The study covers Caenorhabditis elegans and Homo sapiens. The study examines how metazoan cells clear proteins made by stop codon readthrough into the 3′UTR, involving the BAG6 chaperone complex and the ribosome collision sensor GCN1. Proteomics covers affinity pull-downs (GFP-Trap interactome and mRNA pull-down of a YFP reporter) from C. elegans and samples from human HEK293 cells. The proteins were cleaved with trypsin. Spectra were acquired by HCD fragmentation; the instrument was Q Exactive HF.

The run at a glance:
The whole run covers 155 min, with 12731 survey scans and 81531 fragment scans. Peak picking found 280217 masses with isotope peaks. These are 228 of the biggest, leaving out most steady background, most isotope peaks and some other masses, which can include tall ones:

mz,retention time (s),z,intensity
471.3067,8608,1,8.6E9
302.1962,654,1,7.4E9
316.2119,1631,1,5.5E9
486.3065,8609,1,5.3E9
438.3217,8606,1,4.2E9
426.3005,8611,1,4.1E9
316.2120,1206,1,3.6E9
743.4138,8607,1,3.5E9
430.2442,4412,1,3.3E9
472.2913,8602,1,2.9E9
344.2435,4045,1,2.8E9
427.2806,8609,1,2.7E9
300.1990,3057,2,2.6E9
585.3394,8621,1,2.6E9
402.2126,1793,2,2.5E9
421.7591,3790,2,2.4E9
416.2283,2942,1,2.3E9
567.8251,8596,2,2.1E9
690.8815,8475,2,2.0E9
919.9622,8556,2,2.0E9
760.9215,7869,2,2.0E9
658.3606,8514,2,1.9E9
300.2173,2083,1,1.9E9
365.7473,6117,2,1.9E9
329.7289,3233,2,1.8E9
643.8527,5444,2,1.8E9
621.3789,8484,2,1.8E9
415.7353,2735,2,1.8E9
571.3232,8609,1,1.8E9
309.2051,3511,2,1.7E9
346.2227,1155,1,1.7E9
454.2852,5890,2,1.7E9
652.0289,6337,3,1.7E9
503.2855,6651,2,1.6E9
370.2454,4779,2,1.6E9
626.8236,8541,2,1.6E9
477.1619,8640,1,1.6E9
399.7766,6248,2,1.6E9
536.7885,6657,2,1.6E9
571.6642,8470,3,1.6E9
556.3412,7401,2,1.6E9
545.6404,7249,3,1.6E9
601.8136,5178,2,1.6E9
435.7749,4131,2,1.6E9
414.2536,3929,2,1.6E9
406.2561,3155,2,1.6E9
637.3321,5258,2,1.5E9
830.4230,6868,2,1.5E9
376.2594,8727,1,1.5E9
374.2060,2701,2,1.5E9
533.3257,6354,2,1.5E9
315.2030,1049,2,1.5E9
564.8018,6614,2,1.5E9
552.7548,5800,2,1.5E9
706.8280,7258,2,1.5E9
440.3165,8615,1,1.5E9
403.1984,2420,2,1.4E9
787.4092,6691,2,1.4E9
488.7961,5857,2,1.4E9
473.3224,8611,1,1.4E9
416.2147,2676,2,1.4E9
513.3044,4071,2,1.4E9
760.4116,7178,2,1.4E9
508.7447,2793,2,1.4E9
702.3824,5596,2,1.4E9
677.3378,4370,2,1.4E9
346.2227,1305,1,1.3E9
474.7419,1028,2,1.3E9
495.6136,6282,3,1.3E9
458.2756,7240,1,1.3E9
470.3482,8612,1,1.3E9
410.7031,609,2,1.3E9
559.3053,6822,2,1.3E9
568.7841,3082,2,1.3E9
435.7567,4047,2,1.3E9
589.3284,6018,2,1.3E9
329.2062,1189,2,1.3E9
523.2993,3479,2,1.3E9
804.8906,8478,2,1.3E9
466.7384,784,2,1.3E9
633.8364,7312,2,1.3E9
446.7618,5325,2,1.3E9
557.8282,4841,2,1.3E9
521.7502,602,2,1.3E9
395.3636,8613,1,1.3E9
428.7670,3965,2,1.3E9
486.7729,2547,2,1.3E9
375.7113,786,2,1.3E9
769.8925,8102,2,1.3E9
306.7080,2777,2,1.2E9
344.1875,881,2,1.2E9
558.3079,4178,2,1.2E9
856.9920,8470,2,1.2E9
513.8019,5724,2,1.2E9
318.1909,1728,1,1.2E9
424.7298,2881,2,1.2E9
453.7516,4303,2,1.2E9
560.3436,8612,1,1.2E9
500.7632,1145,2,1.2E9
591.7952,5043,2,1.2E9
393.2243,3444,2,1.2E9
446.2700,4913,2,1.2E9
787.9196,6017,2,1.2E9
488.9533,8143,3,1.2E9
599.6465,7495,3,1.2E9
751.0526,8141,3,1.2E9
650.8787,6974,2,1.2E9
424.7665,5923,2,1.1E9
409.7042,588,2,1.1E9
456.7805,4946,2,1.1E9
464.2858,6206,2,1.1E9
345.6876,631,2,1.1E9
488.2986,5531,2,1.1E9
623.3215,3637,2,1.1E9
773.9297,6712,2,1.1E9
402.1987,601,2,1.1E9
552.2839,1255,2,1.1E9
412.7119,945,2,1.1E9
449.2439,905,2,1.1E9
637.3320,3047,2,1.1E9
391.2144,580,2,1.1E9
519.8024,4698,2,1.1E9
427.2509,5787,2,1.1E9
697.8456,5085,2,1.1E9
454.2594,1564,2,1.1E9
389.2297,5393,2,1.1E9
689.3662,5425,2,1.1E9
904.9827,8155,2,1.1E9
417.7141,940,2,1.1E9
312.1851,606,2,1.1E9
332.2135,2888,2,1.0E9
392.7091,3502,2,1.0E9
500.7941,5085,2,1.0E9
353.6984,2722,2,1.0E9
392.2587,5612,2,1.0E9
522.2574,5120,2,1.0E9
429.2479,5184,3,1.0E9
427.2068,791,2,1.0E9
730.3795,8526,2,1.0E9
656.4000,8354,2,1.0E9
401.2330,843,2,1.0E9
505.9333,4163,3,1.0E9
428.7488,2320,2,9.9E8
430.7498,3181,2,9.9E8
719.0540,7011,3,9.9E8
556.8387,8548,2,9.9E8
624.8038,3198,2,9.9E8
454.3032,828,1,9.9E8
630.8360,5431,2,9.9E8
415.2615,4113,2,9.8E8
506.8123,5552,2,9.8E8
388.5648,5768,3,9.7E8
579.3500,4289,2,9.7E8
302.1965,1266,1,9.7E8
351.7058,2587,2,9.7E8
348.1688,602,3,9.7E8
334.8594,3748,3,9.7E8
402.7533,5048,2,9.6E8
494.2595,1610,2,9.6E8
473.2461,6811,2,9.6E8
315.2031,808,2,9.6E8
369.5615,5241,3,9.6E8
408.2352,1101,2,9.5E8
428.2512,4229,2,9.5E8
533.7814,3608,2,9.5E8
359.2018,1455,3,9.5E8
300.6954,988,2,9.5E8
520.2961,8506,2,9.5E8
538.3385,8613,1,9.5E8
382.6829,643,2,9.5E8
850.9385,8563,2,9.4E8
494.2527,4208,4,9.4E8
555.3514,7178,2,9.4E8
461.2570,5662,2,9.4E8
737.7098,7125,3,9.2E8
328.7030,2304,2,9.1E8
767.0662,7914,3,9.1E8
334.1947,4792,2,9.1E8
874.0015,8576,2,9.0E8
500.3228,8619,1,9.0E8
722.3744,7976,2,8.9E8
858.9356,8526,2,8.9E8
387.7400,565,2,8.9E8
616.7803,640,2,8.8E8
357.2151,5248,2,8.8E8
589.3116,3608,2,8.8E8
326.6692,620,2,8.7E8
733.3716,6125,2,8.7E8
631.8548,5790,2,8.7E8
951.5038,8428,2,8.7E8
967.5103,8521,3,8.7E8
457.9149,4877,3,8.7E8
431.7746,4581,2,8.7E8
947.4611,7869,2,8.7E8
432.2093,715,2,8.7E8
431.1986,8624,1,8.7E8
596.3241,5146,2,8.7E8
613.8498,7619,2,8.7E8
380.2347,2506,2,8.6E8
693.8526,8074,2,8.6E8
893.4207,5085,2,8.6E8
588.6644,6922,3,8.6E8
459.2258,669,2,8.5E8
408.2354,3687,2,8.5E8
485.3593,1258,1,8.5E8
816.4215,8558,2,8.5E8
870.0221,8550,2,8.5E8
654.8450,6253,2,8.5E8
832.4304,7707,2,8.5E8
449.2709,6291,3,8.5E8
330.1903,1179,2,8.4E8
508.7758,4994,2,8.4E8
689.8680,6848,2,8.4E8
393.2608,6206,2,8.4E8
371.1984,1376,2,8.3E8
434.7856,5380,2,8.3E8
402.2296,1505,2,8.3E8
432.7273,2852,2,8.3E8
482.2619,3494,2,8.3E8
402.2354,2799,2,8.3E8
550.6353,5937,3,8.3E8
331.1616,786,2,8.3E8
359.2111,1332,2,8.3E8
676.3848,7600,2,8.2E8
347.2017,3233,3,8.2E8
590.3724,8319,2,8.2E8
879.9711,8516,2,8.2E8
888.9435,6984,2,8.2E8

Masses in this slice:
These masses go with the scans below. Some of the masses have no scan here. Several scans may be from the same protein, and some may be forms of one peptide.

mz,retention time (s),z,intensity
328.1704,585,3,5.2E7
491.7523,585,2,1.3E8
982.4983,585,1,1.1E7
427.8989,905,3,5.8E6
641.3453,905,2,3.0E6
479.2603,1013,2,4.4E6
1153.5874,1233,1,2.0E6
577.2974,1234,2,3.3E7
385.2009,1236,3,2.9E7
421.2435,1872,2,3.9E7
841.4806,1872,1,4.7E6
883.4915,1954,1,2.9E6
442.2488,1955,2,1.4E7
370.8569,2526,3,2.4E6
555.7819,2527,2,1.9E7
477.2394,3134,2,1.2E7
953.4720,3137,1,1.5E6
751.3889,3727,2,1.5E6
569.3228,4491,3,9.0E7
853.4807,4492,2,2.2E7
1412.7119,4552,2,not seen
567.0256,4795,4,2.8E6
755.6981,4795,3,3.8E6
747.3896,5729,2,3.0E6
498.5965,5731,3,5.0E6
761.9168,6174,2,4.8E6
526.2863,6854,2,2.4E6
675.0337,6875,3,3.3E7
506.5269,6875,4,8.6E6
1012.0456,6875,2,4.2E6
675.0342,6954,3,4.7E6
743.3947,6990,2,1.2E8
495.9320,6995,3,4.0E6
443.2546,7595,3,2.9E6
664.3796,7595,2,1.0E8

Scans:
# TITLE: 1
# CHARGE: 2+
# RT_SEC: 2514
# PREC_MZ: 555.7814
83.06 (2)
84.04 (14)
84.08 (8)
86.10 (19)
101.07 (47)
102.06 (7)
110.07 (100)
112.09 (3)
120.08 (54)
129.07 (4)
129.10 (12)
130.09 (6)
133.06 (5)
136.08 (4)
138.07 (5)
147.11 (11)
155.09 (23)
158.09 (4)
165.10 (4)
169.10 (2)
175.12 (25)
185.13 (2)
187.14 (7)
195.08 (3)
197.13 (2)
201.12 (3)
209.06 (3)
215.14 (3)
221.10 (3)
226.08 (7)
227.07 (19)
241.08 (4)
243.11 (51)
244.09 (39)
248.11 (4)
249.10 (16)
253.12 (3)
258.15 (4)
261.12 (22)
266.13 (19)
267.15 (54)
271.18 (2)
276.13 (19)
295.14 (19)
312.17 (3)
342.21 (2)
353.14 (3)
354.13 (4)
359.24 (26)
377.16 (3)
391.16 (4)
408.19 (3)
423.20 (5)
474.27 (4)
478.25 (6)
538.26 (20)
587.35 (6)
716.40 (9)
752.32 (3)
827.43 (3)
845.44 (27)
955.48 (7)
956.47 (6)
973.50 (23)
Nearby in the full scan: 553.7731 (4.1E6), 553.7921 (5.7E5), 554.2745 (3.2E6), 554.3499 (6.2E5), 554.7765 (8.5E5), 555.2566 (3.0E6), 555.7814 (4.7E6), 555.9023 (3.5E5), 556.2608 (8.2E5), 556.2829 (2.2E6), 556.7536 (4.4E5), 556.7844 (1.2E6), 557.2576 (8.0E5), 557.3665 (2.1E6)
Interpreted peaks: y1 (175.12) | y3 (359.24) | y4 (474.27) | y5 (587.35) | y6 (716.40) | y7 (845.44) | y8 (973.50) | b2 (266.13) | b6 (752.32) | y1-NH3 (158.09) | y2-NH3 (271.18) | y3-NH3 (342.21) | y7-H2O (827.43) | y8-H2O (955.48) | y8-NH3 (956.47) | y8-H2O^2 (478.25) | b2-H2O (248.11) | b2-NH3 (249.10) | b3-H2O (377.16) | Imm-E-H2O (84.04) | Imm-L/I (86.10) | Imm-Q (101.07) | Imm-E (102.06) | Imm-H (110.07) | Imm-R-NH3 (112.09)
What it could be:
- HQEELDALR: very strong, 99%
Source protein: Ribosome-binding protein 1 (tcc-1, Q9GRZ9)

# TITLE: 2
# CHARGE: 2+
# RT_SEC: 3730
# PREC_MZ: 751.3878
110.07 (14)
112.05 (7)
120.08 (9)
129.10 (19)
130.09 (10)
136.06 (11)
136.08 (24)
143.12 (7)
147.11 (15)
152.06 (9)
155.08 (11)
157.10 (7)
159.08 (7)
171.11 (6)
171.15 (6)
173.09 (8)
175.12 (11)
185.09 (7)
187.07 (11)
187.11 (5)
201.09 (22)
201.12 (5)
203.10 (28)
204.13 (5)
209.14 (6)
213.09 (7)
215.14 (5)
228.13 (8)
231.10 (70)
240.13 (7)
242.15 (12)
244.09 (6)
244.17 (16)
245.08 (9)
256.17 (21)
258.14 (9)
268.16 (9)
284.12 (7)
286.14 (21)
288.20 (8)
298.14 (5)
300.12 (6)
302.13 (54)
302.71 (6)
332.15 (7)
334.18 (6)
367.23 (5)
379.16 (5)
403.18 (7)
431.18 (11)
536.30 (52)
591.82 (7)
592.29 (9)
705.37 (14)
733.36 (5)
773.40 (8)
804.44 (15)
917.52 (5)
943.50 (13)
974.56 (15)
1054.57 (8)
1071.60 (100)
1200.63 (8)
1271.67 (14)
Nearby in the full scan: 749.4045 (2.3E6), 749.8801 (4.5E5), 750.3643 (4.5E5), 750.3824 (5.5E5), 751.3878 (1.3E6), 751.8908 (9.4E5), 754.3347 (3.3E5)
Interpreted peaks: y1 (147.11) | y4 (592.29) | y5 (705.37) | y6 (804.44) | y7 (917.52) | y9 (1071.60) | y9^2 (536.30) | y10 (1200.63) | y11 (1271.67) | b2 (231.10) | b3 (302.13) | b4 (431.18) | y1-H2O (129.10) | y1-NH3 (130.09) | y9-NH3 (1054.57) | y10-H2O^2 (591.82) | b2-H2O (213.09) | b3-H2O (284.12) | a2 (203.10) | a4 (403.18) | int. GL-CO (143.12) | int. PG (155.08) | int. GL (171.11) | int. EA-CO (173.09) | int. EA (201.09) | int. PGL (268.16) | int. AEP (298.14) | int. PGLV (367.23)
What it could be:
- TEAEPGLVIC(cam)ERK: very strong, 99%
Source protein: Ribosome-binding protein 1 (tcc-1, Q9GRZ9)

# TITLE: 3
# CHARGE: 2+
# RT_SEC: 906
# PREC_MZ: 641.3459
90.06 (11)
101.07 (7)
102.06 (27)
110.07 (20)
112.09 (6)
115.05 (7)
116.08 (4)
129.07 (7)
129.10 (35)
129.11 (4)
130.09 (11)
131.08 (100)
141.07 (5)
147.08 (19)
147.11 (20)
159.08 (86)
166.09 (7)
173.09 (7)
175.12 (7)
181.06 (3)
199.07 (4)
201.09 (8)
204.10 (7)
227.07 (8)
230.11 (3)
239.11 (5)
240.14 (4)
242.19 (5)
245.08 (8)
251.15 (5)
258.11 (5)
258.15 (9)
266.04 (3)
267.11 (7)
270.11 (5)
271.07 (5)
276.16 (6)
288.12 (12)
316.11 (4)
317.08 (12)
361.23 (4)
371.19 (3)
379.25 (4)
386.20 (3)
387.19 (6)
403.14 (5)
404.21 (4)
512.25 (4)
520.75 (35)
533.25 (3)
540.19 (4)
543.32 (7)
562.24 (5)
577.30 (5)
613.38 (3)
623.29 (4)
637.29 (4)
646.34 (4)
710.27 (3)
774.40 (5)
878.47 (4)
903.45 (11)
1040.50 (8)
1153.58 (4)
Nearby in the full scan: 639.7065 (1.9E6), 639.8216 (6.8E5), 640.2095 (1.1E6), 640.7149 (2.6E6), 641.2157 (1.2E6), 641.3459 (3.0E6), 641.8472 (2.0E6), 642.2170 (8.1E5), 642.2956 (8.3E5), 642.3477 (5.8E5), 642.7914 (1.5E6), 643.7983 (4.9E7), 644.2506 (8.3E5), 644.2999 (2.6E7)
Interpreted peaks: y1 (147.11) | y2 (276.16) | y3 (404.21) | y4 (533.25) | y5 (646.34) | y6 (774.40) | y7 (903.45) | y8 (1040.50) | y8^2 (520.75) | y9 (1153.58) | y9^2 (577.30) | b2 (242.19) | b3 (379.25) | b7 (878.47) | y1-H2O (129.10) | y1-NH3 (130.09) | y2-H2O (258.15) | y3-H2O (386.20) | y3-NH3 (387.19) | y8-NH3^2 (512.25) | b3-H2O (361.23) | int. EQL (371.19) | Imm-Q (101.07) | Imm-E (102.06) | Imm-H (110.07)
What it could be:
- KLHEQLEQEK: very strong, 99%
Source protein: Ribosome-binding protein 1 (tcc-1, Q9GRZ9)

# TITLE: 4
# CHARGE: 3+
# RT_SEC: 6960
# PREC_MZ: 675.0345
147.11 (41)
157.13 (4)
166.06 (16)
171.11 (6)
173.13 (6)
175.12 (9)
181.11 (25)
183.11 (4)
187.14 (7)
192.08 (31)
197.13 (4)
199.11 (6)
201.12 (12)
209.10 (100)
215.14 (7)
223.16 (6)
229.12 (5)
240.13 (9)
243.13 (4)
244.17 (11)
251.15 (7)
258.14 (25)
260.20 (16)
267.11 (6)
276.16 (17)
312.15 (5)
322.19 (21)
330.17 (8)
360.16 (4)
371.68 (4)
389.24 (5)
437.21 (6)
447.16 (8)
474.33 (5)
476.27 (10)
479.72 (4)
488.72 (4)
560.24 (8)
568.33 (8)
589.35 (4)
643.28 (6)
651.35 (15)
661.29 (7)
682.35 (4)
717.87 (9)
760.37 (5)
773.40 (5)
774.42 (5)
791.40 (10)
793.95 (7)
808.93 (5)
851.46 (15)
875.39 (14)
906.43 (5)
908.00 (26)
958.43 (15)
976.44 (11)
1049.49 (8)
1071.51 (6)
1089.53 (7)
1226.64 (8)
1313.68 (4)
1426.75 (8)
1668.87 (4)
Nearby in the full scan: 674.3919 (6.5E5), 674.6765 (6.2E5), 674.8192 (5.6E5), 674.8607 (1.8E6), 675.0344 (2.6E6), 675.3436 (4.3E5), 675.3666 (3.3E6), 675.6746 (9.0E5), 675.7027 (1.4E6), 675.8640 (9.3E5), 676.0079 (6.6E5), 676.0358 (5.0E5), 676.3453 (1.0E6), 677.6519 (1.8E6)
Interpreted peaks: y1 (147.11) | y2 (276.16) | y3 (389.24) | y4 (476.27) | y5 (589.35) | y13^2 (793.95) | y14^2 (851.46) | y15^2 (908.00) | b2 (209.10) | b3 (322.19) | b4 (437.21) | b6 (651.35) | b12^2 (717.87) | b13^2 (774.42) | y2-H2O (258.14) | b14-H2O^2 (808.93) | a2 (181.11) | int. IS-CO (173.13) | int. IS-H2O (183.11) | int. TI-CO (187.14) | int. TI-H2O (197.13) | int. IS (201.12) | int. TI (215.14) | int. HL-CO (223.16) | int. LD (229.12) | int. HL (251.15) | int. LDT (330.17)
What it could be:
- AHLDTIEQLREQISIEK: very strong, 99%
Source protein: Ribosome-binding protein 1 (tcc-1, Q9GRZ9)

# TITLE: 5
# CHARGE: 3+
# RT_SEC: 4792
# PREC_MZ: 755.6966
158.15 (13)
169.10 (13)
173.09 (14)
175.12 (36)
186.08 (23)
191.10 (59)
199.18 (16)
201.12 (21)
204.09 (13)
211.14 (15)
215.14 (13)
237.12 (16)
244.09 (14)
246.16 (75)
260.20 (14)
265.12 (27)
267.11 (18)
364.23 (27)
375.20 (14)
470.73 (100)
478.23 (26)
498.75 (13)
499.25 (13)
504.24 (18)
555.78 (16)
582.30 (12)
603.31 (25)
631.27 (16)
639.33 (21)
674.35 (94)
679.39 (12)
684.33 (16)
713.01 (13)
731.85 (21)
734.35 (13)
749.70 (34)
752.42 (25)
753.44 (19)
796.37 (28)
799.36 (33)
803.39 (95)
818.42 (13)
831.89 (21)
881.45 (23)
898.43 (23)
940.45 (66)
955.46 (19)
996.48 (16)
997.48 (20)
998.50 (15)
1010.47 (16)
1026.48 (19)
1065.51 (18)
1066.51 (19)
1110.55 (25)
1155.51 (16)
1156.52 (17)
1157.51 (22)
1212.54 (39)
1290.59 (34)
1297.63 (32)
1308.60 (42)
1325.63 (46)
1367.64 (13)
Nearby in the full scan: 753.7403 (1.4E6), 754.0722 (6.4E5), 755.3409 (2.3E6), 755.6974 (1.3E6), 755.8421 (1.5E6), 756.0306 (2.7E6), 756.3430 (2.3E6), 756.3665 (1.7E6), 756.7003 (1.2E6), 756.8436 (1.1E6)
Interpreted peaks: y1 (175.12) | y2 (246.16) | y3 (375.20) | y4 (504.24) | y5 (603.31) | y6 (674.35) | y7 (803.39) | y8 (940.45) | y8^2 (470.73) | y10 (1110.55) | y10^2 (555.78) | y13 (1367.64) | y13^2 (684.33) | b5 (631.27) | b7 (799.36) | b8 (898.43) | b9 (955.46) | b9^2 (478.23) | b10 (1026.48) | b11 (1155.51) | b12 (1212.54) | b13 (1325.63) | b14^2 (731.85) | b15^2 (796.37) | b16^2 (831.89) | b19^2 (1010.47) | b13-NH3 (1308.60) | a10 (998.50) | a13 (1297.63) | precursor-H2O^3 (749.70) | int. PA (169.10) | int. HE (267.11) | b11+i (1156.52)
What it could be:
- EDRETPAVGAEGLHEAVEEAR: very strong, 99%
Source protein: Trans-Golgi network integral membrane protein 2 (tgn-38, G5EFW0)

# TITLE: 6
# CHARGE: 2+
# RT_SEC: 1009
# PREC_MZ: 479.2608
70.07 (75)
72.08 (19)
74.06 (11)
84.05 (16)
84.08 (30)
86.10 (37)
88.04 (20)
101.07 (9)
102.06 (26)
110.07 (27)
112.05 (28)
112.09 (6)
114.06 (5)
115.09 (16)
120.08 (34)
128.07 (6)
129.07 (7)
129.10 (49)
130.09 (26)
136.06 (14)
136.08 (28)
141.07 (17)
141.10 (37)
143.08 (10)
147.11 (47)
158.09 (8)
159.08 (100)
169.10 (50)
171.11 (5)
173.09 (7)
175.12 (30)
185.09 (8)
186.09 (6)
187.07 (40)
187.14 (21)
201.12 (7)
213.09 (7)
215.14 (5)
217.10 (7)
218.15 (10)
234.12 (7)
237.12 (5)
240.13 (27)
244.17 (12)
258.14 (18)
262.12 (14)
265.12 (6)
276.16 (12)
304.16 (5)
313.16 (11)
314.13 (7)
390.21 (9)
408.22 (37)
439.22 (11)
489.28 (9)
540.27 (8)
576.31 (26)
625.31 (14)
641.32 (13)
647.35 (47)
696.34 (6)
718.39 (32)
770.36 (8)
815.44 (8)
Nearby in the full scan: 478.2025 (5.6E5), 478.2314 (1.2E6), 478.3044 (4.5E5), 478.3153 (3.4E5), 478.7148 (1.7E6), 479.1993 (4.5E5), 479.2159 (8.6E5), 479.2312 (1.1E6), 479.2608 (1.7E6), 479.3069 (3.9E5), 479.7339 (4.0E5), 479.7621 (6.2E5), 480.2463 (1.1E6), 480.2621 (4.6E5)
Interpreted peaks: y1 (175.12) | y5 (489.28) | y6 (576.31) | y7 (647.35) | y8 (718.39) | y9 (815.44) | y9^2 (408.22) | b2 (143.08) | b3 (240.13) | y1-NH3 (158.09) | a2 (115.09) | Imm-P (70.07) | Imm-T (74.06) | Imm-R-NH3 (112.09)
What it could be:
- AAPAASTAAAR: very strong, 99%
Source protein: Ribosome-binding protein 1 (tcc-1, Q9GRZ9)

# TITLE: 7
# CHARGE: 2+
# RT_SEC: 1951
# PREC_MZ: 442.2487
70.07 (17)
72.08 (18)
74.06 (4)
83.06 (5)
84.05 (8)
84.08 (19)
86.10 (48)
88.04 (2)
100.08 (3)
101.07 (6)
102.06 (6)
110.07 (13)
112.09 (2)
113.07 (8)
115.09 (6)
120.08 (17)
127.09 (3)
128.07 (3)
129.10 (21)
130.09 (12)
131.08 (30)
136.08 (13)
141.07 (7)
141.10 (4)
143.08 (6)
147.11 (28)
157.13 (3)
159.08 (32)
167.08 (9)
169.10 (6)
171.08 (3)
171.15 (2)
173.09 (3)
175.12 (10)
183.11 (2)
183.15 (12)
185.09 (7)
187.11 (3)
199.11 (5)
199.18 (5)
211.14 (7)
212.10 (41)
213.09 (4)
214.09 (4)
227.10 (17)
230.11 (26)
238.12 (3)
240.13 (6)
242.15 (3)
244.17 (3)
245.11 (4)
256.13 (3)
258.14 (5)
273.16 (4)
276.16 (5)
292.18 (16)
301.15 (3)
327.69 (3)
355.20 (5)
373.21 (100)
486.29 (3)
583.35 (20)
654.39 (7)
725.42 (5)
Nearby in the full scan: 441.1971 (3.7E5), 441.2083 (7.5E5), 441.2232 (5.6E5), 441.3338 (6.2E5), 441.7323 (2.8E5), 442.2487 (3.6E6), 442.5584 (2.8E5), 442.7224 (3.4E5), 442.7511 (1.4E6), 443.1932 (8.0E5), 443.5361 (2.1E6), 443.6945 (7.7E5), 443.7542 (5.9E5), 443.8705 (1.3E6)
Interpreted peaks: y1 (147.11) | y2 (276.16) | y3 (373.21) | y4 (486.29) | y5 (583.35) | y5^2 (292.18) | y6 (654.39) | y6^2 (327.69) | y7 (725.42) | b2 (159.08) | b3 (230.11) | b4 (301.15) | y1-H2O (129.10) | y1-NH3 (130.09) | y2-H2O (258.14) | y3-H2O (355.20) | b2-H2O (141.07) | b3-H2O (212.10) | a2 (131.08) | a4 (273.16) | int. AA-CO (115.09) | int. AP-CO (141.10) | int. AA (143.08) | int. AP (169.10) | int. PI-CO (183.15) | int. PE-CO (199.11) | int. PI (211.14) | int. PE (227.10) | int. AAP (240.13) | Imm-P (70.07) | Imm-E-H2O (84.05) | Imm-K-NH3 (84.08) | Imm-L/I (86.10) | Imm-E (102.06)
What it could be:
- ASAAPIPEK: very strong, 99%
Source protein: Ribosome-binding protein 1 (tcc-1, Q9GRZ9)

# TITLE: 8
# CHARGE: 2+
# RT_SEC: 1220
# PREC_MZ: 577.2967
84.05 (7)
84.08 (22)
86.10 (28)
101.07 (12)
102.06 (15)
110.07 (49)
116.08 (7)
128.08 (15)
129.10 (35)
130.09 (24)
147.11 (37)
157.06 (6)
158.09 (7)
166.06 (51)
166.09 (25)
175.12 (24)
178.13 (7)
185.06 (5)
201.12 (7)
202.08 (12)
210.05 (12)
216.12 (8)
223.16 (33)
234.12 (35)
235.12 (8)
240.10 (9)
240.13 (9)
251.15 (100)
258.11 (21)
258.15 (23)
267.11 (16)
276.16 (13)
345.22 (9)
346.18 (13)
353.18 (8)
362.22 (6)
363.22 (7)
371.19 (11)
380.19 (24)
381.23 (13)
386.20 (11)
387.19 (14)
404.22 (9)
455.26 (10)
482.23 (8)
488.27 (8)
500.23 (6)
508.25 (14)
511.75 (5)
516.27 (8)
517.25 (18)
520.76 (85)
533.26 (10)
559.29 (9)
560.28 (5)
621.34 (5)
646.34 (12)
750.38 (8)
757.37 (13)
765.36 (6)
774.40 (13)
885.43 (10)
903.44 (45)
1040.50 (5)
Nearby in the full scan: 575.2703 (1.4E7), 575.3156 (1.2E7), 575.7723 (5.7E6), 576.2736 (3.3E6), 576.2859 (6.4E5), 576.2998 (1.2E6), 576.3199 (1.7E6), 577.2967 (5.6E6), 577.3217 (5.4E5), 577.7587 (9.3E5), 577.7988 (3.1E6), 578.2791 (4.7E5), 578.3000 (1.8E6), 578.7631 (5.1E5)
Against scan 3, this peptide measures about 128.10 Da lighter. Shared peaks include scan 3's y2, y3, y4, y5, y6, y7, y8 and y8^2. Shifted by that mass: scan 3's b3 to 251.15 (b2 here), b7 to 750.38 (b6 here).
Interpreted peaks: y1 (147.11) | y2 (276.16) | y3 (404.22) | y4 (533.26) | y5 (646.34) | y6 (774.40) | y7 (903.44) | y8 (1040.50) | y8^2 (520.76) | b2 (251.15) | b3 (380.19) | b4 (508.25) | b5 (621.34) | b6 (750.38) | y1-H2O (129.10) | y1-NH3 (130.09) | y2-H2O (258.15) | y3-H2O (386.20) | y3-NH3 (387.19) | y6-NH3 (757.37) | y7-H2O (885.43) | y8-H2O^2 (511.75) | a2 (223.16) | int. EQ-H2O (240.10) | int. EQ (258.11) | int. HE (267.11) | int. EQL-H2O (353.18) | int. EQL (371.19) | int. EQLE (500.23) | Imm-E-H2O (84.05) | Imm-K-NH3 (84.08) | Imm-L/I (86.10) | Imm-Q (101.07) | Imm-E (102.06) | Imm-H (110.07)
What it could be:
- LHEQLEQEK: very strong, 99%
Source protein: Ribosome-binding protein 1 (tcc-1, Q9GRZ9)

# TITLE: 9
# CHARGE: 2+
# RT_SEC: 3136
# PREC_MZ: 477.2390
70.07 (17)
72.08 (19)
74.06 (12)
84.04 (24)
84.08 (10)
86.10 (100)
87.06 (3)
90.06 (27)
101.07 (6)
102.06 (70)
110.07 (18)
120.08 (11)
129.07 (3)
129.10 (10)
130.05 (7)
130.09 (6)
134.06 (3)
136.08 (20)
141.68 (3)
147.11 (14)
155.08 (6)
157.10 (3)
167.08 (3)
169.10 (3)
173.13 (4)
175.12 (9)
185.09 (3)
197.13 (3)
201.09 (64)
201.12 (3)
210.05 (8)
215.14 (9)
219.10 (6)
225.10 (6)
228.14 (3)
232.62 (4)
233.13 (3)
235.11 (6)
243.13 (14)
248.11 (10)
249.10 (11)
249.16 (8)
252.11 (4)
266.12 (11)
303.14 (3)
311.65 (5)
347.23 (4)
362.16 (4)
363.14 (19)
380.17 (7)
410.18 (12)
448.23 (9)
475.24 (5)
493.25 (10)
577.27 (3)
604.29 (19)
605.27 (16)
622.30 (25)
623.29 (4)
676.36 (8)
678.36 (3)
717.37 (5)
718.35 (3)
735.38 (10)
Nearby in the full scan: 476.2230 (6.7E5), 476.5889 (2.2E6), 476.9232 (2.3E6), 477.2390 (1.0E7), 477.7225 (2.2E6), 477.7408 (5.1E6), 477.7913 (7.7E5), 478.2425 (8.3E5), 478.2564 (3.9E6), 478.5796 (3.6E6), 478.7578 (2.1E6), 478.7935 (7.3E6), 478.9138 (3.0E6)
Interpreted peaks: y1 (90.06) | y2 (219.10) | b2 (266.12) | b3 (380.17) | b4 (493.25) | b5 (622.30) | b5^2 (311.65) | b6 (735.38) | y2-H2O (201.09) | b2-H2O (248.11) | b2-NH3 (249.10) | b3-H2O (362.16) | b3-NH3 (363.14) | b4-H2O (475.24) | b5-H2O (604.29) | b5-NH3 (605.27) | b5-NH3^2 (303.14) | b6-H2O (717.37) | b6-NH3 (718.35) | a1 (101.07) | int. LE-CO (215.14) | int. NL (228.14) | int. LE (243.13) | int. HN (252.11) | Imm-E-H2O (84.04) | Imm-L/I (86.10) | Imm-N (87.06) | Imm-E (102.06) | Imm-H (110.07)
What it could be:
- QHNLELEA: very strong, 99%
Source protein: Ribosome-binding protein 1 (tcc-1, Q9GRZ9)

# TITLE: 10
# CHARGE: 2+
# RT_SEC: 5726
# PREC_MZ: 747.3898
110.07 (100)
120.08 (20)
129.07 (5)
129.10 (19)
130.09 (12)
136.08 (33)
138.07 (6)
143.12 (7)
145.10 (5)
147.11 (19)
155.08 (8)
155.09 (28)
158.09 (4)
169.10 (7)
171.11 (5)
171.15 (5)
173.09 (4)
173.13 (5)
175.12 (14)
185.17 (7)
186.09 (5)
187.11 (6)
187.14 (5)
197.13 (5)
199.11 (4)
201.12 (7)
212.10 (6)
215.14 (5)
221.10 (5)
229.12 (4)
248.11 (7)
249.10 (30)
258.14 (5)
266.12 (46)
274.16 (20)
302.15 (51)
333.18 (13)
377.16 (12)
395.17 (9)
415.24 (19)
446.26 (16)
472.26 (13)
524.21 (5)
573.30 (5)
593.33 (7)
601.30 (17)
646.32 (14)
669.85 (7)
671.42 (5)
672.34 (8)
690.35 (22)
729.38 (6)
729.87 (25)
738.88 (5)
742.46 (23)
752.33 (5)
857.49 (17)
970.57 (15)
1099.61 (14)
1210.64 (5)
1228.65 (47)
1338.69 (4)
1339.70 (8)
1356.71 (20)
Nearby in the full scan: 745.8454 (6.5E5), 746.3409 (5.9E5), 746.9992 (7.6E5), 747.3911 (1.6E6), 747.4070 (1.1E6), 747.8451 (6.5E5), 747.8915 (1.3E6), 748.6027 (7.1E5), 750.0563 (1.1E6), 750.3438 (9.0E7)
Compared with scan 1, the neutral mass is about 383.22 Da heavier. Recurring here: scan 1's b2 and b6. Shifted by that mass: that scan's y3 to 742.46 (y7 here), y4 to 857.49 (y8 here), y5 to 970.57 (y9 here), y6 to 1099.61 (y10 here), y7 to 1228.65 (y11 here).
Interpreted peaks: y6 (671.42) | y7 (742.46) | y8 (857.49) | y9 (970.57) | y10 (1099.61) | y11 (1228.65) | y12 (1356.71) | b2 (266.12) | b3 (395.17) | b4 (524.21) | b6 (752.33) | b11^2 (646.32) | y11-H2O (1210.64) | y12-H2O (1338.69) | y12-NH3 (1339.70) | y12-H2O^2 (669.85) | b2-H2O (248.11) | b2-NH3 (249.10) | b3-H2O (377.16) | precursor-NH3^2 (738.88) | int. LD-CO (201.12) | int. LD (229.12) | Imm-H (110.07)
What it could be:
- HQEELDALRAQLA: very strong, 99%
Source protein: Ribosome-binding protein 1 (tcc-1, Q9GRZ9)

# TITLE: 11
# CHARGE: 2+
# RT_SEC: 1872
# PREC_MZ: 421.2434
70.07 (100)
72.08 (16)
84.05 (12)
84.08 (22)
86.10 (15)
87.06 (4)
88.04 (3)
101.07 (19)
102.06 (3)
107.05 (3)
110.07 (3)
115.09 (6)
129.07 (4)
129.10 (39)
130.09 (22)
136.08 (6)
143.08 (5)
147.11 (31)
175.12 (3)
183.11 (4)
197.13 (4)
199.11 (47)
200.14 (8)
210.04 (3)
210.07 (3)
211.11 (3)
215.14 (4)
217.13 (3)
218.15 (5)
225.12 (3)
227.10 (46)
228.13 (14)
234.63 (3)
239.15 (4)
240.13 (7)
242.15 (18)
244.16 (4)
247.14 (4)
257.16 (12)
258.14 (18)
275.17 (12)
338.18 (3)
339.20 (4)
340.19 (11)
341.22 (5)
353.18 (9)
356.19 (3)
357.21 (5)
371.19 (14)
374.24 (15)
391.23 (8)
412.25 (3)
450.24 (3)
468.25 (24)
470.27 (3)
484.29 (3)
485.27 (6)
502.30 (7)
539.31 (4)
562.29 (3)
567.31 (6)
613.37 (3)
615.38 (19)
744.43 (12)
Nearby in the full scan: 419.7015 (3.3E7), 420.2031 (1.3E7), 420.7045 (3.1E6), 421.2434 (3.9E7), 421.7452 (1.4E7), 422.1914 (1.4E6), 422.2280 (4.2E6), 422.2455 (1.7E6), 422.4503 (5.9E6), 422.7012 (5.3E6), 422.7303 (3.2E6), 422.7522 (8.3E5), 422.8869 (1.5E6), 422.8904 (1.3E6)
Interpreted peaks: y1 (147.11) | y2 (275.17) | y3 (374.24) | y4 (502.30) | y5 (615.38) | y6 (744.43) | b2 (227.10) | b3 (340.19) | b4 (468.25) | b5 (567.31) | y1-H2O (129.10) | y1-NH3 (130.09) | y2-H2O (257.16) | y2-NH3 (258.14) | y3-NH3 (357.21) | y4-H2O (484.29) | y4-NH3 (485.27) | b4-H2O (450.24) | a2 (199.11) | int. QV-CO (200.14) | int. QV (228.13) | int. IQ (242.15) | int. IQV (341.22) | int. EIQ-H2O (353.18) | int. QVQ (356.19) | int. EIQ (371.19) | int. EIQV (470.27) | Imm-P (70.07) | Imm-V (72.08) | Imm-E-H2O (84.05) | Imm-K-NH3 (84.08) | Imm-L/I (86.10) | Imm-Q (101.07) | Imm-E (102.06)
What it could be:
- PEIQVQK: very strong, 99%
Source protein: Ribosome-binding protein 1 (tcc-1, Q9GRZ9)

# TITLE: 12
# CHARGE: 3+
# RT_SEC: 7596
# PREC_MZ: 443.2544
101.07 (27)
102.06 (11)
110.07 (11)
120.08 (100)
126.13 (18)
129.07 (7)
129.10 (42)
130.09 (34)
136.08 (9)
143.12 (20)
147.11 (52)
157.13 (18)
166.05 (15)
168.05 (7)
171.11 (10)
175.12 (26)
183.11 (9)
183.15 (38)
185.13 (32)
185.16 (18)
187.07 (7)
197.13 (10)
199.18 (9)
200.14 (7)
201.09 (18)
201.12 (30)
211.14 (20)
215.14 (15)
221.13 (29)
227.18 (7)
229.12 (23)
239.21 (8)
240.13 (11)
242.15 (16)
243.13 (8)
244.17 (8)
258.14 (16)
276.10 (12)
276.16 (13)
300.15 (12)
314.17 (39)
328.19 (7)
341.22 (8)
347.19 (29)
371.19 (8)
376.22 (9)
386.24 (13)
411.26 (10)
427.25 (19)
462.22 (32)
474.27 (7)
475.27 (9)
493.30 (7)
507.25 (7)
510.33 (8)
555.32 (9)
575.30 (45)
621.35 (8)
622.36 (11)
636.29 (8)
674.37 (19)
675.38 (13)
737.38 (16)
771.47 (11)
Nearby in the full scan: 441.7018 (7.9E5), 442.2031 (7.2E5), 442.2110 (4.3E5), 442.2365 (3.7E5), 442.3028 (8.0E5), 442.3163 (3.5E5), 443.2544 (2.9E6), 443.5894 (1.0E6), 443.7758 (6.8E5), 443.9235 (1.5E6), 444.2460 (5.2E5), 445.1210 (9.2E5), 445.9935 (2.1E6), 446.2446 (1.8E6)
Interpreted peaks: y1 (147.11) | y2 (276.16) | y3 (347.19) | y4 (462.22) | y5 (575.30) | y6 (674.37) | b2 (185.13) | b3 (314.17) | b4 (427.25) | b5 (555.32) | y1-H2O (129.10) | y1-NH3 (130.09) | y2-H2O (258.14) | a2 (157.13) | int. VLD (328.19) | int. LQV (341.22) | int. ELQ (371.19) | Imm-Q (101.07) | Imm-E (102.06)
What it could be:
- LAELQVVLDAEK: very strong, 99%
Source protein: Ribosome-binding protein 1 (tcc-1, Q9GRZ9)

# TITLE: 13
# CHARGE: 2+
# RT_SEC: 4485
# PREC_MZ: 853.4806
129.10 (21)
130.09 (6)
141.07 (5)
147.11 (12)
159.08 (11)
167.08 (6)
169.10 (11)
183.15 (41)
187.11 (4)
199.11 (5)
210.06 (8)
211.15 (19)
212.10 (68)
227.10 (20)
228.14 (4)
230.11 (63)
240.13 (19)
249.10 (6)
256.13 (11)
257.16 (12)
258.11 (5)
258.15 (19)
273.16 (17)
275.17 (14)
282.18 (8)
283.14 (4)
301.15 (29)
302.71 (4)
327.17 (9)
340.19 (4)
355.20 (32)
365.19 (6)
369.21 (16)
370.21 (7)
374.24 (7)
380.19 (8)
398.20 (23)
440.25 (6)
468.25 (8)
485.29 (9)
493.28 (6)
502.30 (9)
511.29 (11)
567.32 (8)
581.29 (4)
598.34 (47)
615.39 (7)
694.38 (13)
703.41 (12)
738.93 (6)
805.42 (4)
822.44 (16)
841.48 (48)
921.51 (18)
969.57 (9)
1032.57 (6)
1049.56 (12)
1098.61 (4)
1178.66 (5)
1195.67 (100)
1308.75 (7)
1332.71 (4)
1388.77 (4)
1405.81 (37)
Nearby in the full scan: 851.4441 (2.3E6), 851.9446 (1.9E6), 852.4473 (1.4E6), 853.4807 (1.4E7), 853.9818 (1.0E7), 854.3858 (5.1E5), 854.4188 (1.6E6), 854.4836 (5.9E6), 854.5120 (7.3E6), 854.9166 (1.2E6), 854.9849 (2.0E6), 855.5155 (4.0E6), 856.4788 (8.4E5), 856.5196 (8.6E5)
Against scan 7, this peptide measures about 822.46 Da heavier. Recurring here: scan 7's b2, b3, b4 and y1. Shifted by that mass, divided by the ion's charge: that scan's y3 to 1195.67 (y10 here), y4 to 1308.75 (y11 here), y5 to 1405.81 (y12 here), y5^2 to 703.41 (y12^2 here), y6^2 to 738.93 (y13^2 here).
Interpreted peaks: y1 (147.11) | y2 (275.17) | y3 (374.24) | y4 (502.30) | y5 (615.39) | y7 (841.48) | y8 (969.57) | y8^2 (485.29) | y10 (1195.67) | y10^2 (598.34) | y11 (1308.75) | y12 (1405.81) | y12^2 (703.41) | y13^2 (738.93) | b2 (159.08) | b3 (230.11) | b4 (301.15) | b5 (398.20) | b6 (511.29) | b13 (1332.71) | y1-H2O (129.10) | y1-NH3 (130.09) | y2-H2O (257.16) | y2-NH3 (258.15) | y12-NH3 (1388.77) | b2-H2O (141.07) | b3-H2O (212.10) | b4-H2O (283.14) | b5-H2O (380.19) | b6-H2O (493.28) | a4 (273.16) | a5 (370.21) | int. AP (169.10) | int. PI-CO (183.15) | int. PE-CO (199.11) | int. PI (211.15) | int. PE (227.10) | int. QV (228.14) | int. AAP (240.13) | int. API (282.18) | int. SAAP (327.17) | int. PEK (355.20) | int. PEIQ (468.25) | int. PEIQV (567.32) | int. PEKPE (581.29) | int. PEKPEI (694.38)
What it could be:
- ASAAPIPEKPEIQVQK: very strong, 99%
Source protein: Ribosome-binding protein 1 (tcc-1, Q9GRZ9)

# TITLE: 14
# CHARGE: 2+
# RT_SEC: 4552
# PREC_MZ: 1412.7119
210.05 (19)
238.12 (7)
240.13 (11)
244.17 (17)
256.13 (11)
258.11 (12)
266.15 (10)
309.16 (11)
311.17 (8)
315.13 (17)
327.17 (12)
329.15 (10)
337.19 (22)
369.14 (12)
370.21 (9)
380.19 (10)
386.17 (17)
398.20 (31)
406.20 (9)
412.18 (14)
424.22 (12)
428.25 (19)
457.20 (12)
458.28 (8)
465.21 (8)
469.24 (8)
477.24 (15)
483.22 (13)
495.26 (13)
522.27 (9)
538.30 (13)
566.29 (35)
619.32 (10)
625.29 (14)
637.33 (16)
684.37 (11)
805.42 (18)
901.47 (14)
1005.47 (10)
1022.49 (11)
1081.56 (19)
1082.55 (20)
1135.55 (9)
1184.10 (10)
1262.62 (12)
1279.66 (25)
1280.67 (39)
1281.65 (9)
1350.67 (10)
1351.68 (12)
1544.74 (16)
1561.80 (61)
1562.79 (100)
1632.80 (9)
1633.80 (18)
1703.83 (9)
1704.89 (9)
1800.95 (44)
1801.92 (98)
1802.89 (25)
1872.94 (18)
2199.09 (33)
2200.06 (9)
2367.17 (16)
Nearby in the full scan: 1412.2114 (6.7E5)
Interpreted peaks: y2 (244.17) | y4 (428.25) | y6 (684.37) | y10 (1082.55) | y12 (1280.67) | y13 (1351.68) | y15 (1562.79) | y16 (1633.80) | y17 (1704.89) | y18 (1801.92) | y18^2 (901.47) | y19 (1872.94) | y23 (2199.09) | y25 (2367.17) | y25^2 (1184.10) | b3 (315.13) | b4 (386.17) | b5 (457.20) | b7 (625.29) | b12 (1022.49) | y5-H2O (538.30) | y12-H2O (1262.62) | y15-H2O (1544.74) | b4-NH3 (369.14) | b12-NH3 (1005.47) | int. PAS-H2O (238.12) | int. AAP (240.13) | int. PAS (256.13) | int. Q(deam)Q (258.11) | int. PAP (266.15) | int. APAS (327.17) | int. AQ(deam)Q (329.15) | int. APAP (337.19) | int. PNAP (380.19) | int. PASAA (398.20) | int. PAPAS (424.22) | int. Q(deam)QQP (483.22) | int. PAPASA (495.26) | int. PAAPNA (522.27)
What it could be:
- AQDAAPAPASAAPAAPNAPTPTAQ(deam)QQPSPK selected as M+1: moderate, 75%
- AQDAAPAPASAAPAAPN(deam)APTPTAQQQPSPK selected as M+1: very weak, 10%
Source protein: Ribosome-binding protein 1 (tcc-1, Q9GRZ9)

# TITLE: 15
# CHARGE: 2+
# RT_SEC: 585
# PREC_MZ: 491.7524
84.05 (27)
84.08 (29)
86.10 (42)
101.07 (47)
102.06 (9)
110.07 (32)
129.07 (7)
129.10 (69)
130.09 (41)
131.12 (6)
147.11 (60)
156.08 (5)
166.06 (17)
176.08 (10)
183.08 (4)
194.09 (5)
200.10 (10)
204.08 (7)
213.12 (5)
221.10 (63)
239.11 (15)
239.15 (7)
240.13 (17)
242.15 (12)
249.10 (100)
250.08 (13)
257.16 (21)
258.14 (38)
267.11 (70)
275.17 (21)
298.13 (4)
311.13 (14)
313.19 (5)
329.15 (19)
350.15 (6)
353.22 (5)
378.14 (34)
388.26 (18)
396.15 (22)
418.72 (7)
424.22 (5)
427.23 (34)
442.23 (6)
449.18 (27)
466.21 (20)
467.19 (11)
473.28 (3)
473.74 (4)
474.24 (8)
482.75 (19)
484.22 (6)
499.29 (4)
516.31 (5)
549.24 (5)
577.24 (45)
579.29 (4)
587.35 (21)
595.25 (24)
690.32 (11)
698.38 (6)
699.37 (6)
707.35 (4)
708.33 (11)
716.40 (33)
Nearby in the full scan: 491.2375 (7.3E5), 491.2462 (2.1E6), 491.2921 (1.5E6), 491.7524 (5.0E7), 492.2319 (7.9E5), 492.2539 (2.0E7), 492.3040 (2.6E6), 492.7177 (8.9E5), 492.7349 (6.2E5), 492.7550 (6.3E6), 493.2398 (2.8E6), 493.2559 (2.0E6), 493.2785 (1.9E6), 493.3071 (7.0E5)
Interpreted peaks: y1 (147.11) | y2 (275.17) | y3 (388.26) | y4 (516.31) | y5 (587.35) | y6 (716.40) | y7^2 (427.23) | b2 (267.11) | b3 (396.15) | b4 (467.19) | b5 (595.25) | b5^2 (298.13) | b6 (708.33) | y1-H2O (129.10) | y1-NH3 (130.09) | y2-H2O (257.16) | y2-NH3 (258.14) | y4-NH3 (499.29) | y6-H2O (698.38) | y6-NH3 (699.37) | y7-NH3^2 (418.72) | b2-H2O (249.10) | b3-H2O (378.14) | b4-H2O (449.18) | b5-H2O (577.24) | b6-H2O (690.32) | a1 (102.06) | a2 (239.11) | precursor-H2O^2 (482.75) | int. AQ (200.10) | int. QL (242.15) | int. EAQ-H2O (311.13) | int. AQL (313.19) | int. EAQ (329.15) | int. EAQL (442.23) | int. HEAQ (466.21) | Imm-E-H2O (84.05) | Imm-K-NH3 (84.08) | Imm-L/I (86.10) | Imm-Q (101.07) | Imm-H (110.07)
What it could be:
- EHEAQLQK: very strong, 99%
Source protein: Ribosome-binding protein 1 (tcc-1, Q9GRZ9)

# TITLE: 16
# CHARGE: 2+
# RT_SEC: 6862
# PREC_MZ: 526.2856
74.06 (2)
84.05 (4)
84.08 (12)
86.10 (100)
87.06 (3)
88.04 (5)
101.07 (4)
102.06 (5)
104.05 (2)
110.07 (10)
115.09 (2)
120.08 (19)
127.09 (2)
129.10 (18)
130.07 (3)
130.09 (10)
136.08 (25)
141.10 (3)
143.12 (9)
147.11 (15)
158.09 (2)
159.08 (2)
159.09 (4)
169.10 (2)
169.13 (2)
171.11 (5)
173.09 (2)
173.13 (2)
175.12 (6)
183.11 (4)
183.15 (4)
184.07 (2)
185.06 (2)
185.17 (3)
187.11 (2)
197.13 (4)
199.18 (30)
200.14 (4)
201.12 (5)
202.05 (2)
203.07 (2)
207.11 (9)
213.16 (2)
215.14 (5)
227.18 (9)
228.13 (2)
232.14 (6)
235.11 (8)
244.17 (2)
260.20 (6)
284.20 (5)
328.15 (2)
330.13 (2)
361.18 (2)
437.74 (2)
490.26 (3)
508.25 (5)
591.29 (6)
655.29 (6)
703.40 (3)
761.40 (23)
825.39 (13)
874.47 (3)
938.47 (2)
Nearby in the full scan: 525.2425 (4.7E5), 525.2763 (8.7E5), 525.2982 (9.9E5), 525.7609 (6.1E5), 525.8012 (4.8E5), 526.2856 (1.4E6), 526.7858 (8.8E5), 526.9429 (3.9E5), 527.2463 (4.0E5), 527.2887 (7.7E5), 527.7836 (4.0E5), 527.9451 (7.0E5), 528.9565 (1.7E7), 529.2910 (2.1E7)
Interpreted peaks: y1 (175.12) | y2 (232.14) | y3 (361.18) | y4 (508.25) | y5 (655.29) | y5^2 (328.15) | y7 (825.39) | y8 (938.47) | b2 (227.18) | b3 (284.20) | y1-NH3 (158.09) | y5-CH4SO (591.29) | y7-CH4SO (761.40) | y8-CH4SO (874.47) | a2 (199.18) | int. LG-CO (143.12) | int. LG (171.11) | Imm-E-H2O (84.05) | Imm-L/I (86.10) | Imm-E (102.06) | Imm-M (104.05) | Imm-F (120.08)
What it could be:
- ILGLM(ox)FEGR: very strong, 99%
Source protein: Trans-Golgi network integral membrane protein 2 (tgn-38, G5EFW0)

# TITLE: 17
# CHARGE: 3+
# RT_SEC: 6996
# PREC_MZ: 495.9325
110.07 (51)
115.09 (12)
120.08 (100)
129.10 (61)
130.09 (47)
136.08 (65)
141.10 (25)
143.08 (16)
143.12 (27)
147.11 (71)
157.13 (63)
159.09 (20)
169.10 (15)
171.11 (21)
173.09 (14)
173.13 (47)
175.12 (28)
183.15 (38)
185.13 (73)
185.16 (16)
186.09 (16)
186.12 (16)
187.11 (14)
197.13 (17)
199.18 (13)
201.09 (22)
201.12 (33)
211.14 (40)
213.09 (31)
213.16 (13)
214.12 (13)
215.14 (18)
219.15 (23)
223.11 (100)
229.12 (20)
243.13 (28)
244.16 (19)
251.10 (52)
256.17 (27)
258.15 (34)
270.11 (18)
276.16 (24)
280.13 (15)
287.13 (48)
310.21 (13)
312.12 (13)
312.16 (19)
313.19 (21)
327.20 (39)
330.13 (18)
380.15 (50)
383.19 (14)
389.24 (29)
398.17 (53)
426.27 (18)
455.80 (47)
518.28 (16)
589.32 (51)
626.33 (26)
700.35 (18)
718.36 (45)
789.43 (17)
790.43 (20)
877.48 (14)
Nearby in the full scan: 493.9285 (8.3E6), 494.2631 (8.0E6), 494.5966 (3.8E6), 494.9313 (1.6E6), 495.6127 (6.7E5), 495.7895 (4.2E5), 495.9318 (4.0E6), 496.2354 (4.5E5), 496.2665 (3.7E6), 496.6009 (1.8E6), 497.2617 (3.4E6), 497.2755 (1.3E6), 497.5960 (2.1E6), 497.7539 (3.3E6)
Interpreted peaks: y1 (147.11) | y2 (276.16) | y3 (389.24) | y4 (518.28) | y5 (589.32) | y6 (718.36) | b2 (185.13) | b3 (256.17) | b4 (327.20) | b5 (426.27) | y1-H2O (129.10) | y1-NH3 (130.09) | y2-H2O (258.15) | y6-H2O (700.35) | a2 (157.13) | int. AAA (214.12) | int. EAE-H2O (312.12) | int. AAAV (313.19) | int. EAE (330.13)
What it could be:
- LAAAVENVEAELEK: very strong, 99%
Source protein: Ribosome-binding protein 1 (tcc-1, Q9GRZ9)

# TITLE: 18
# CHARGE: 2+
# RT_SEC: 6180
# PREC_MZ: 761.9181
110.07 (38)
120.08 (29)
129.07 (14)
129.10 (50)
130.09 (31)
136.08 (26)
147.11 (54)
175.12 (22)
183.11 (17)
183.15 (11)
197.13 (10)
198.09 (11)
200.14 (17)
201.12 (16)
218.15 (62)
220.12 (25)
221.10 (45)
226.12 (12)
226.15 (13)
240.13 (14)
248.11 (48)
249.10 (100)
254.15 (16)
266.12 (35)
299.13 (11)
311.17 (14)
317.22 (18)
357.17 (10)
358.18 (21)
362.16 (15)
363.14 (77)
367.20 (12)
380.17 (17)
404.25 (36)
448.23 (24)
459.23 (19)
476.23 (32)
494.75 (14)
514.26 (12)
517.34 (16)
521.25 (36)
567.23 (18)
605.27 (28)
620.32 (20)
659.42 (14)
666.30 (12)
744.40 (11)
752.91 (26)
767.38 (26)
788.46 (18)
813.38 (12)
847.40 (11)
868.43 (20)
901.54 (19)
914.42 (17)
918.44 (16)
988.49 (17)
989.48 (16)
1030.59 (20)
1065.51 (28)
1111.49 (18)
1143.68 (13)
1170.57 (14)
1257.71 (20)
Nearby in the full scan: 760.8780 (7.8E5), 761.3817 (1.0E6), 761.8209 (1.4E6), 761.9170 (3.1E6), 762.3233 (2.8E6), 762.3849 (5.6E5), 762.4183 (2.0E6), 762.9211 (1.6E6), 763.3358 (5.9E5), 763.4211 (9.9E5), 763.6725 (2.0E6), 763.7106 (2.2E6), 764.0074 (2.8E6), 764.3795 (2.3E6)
Against scan 9, this peptide measures about 569.36 Da heavier. Recurring here: scan 9's b2 and b3. Moved by the same mass: that scan's y1 to 659.42 (y7 here), y2 to 788.46 (y8 here).
Interpreted peaks: y1 (147.11) | y2 (218.15) | y3 (317.22) | y4 (404.25) | y5 (517.34) | y7 (659.42) | y8 (788.46) | y9 (901.54) | y10 (1030.59) | y11 (1143.68) | y12 (1257.71) | b2 (266.12) | b3 (380.17) | y1-H2O (129.10) | y1-NH3 (130.09) | y2-H2O (200.14) | y2-NH3 (201.12) | b2-H2O (248.11) | b2-NH3 (249.10) | b3-H2O (362.16) | b3-NH3 (363.14) | b4-NH3 (476.23) | b5-NH3 (605.27) | b7-NH3 (847.40) | b8-NH3 (918.44) | b8-H2O^2 (459.23) | b9-H2O (988.49) | b9-NH3 (989.48) | b9-H2O^2 (494.75) | precursor-H2O^2 (752.91) | Imm-H (110.07)
What it could be:
- QHNLELEAALSVAK: very strong, 99%
Source protein: Ribosome-binding protein 1 (tcc-1, Q9GRZ9)

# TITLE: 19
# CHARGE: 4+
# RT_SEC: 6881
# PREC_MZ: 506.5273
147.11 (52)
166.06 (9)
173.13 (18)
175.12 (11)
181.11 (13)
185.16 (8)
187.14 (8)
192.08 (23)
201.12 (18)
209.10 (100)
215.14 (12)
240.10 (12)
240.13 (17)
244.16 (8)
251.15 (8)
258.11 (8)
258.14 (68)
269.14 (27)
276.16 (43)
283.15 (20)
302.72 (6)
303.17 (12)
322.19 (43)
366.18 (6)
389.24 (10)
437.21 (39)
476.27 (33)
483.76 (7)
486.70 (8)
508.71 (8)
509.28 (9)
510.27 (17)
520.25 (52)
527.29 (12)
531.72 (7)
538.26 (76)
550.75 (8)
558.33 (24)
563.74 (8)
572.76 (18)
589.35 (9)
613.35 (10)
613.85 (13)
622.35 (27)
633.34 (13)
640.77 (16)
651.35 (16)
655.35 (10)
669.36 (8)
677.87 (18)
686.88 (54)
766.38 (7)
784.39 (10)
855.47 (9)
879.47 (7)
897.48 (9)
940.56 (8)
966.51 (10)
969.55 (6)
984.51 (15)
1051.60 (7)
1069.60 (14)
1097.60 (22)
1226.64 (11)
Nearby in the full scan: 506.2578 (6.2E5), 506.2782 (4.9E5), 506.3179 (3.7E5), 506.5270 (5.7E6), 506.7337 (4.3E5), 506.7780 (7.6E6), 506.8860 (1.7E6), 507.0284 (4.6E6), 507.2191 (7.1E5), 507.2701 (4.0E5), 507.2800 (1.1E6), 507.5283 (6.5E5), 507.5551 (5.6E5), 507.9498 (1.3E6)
The same neutral mass as scan 4, in a different charge state. The peaks in common include scan 4's b3, b4, b6, y1, y2, y3, y4 and y5.
Interpreted peaks: y1 (147.11) | y2 (276.16) | y3 (389.24) | y4 (476.27) | y5 (589.35) | y9^2 (558.33) | y10^2 (622.35) | y11^2 (686.88) | b2 (209.10) | b3 (322.19) | b4 (437.21) | b5 (538.26) | b6 (651.35) | y2-H2O (258.14) | y10-H2O^2 (613.35) | y10-NH3^2 (613.85) | y11-H2O^2 (677.87) | b5-H2O (520.25) | b6-H2O (633.34) | a2 (181.11) | a5 (510.27) | int. IS-CO (173.13) | int. TI-CO (187.14) | int. IS (201.12) | int. TI (215.14) | int. HL (251.15) | int. HLD (366.18) | int. EQLR (527.29)
What it could be:
- AHLDTIEQLREQISIEK: very strong, 99%
Source protein: Ribosome-binding protein 1 (tcc-1, Q9GRZ9)

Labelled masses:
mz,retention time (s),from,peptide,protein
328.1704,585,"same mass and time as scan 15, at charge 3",EHEAQLQK,tcc-1
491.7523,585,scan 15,EHEAQLQK,tcc-1
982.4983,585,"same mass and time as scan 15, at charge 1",EHEAQLQK,tcc-1
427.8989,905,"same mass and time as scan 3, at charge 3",KLHEQLEQEK,tcc-1
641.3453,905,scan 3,KLHEQLEQEK,tcc-1
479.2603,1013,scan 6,AAPAASTAAAR,tcc-1
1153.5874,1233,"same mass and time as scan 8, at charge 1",LHEQLEQEK,tcc-1
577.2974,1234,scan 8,LHEQLEQEK,tcc-1
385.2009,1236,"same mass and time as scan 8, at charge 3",LHEQLEQEK,tcc-1
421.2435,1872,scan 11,PEIQVQK,tcc-1
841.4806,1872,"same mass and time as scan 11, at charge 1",PEIQVQK,tcc-1
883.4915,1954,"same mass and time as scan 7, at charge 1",ASAAPIPEK,tcc-1
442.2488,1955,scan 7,ASAAPIPEK,tcc-1
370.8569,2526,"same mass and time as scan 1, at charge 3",HQEELDALR,tcc-1
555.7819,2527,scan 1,HQEELDALR,tcc-1
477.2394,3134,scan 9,QHNLELEA,tcc-1
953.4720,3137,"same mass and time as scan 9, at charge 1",QHNLELEA,tcc-1
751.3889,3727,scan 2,TEAEPGLVIC(cam)ERK,tcc-1
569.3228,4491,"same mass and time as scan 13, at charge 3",ASAAPIPEKPEIQVQK,tcc-1
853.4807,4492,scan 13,ASAAPIPEKPEIQVQK,tcc-1
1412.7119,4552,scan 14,AQDAAPAPASAAPAAPNAPTPTAQ(deam)QQPSPK selected as M+1 (uncertain),tcc-1
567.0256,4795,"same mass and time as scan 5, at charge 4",EDRETPAVGAEGLHEAVEEAR,tgn-38
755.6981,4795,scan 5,EDRETPAVGAEGLHEAVEEAR,tgn-38
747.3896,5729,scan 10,HQEELDALRAQLA,tcc-1
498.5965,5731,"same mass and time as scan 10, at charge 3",HQEELDALRAQLA,tcc-1
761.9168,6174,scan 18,QHNLELEAALSVAK,tcc-1
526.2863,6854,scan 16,ILGLM(ox)FEGR,tgn-38
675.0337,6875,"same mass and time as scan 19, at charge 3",AHLDTIEQLREQISIEK,tcc-1
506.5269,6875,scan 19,AHLDTIEQLREQISIEK,tcc-1
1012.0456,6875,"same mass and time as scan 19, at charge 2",AHLDTIEQLREQISIEK,tcc-1
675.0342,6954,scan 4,AHLDTIEQLREQISIEK,tcc-1
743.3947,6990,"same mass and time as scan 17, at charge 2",LAAAVENVEAELEK,tcc-1
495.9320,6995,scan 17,LAAAVENVEAELEK,tcc-1
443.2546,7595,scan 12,LAELQVVLDAEK,tcc-1
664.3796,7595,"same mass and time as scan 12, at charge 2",LAELQVVLDAEK,tcc-1

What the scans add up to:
- Scans 1, 2, 3, 4, 6, 7, 8, 9, 10, 11, 12, 13, 14, 15, 17, 18 and 19: 16 peptides of Ribosome-binding protein 1 (tcc-1, Q9GRZ9). These scans cover residues 74-119, 301-308, 315-324, 341-354, 371-384, 443-459, 462-473, 546-558, 622-632 and 664-676 of its 676 residues.
- Scans 5 and 16: 2 peptides of Trans-Golgi network integral membrane protein 2 (tgn-38, G5EFW0). These scans cover residues 190-210 and 290-298 of its 324 residues.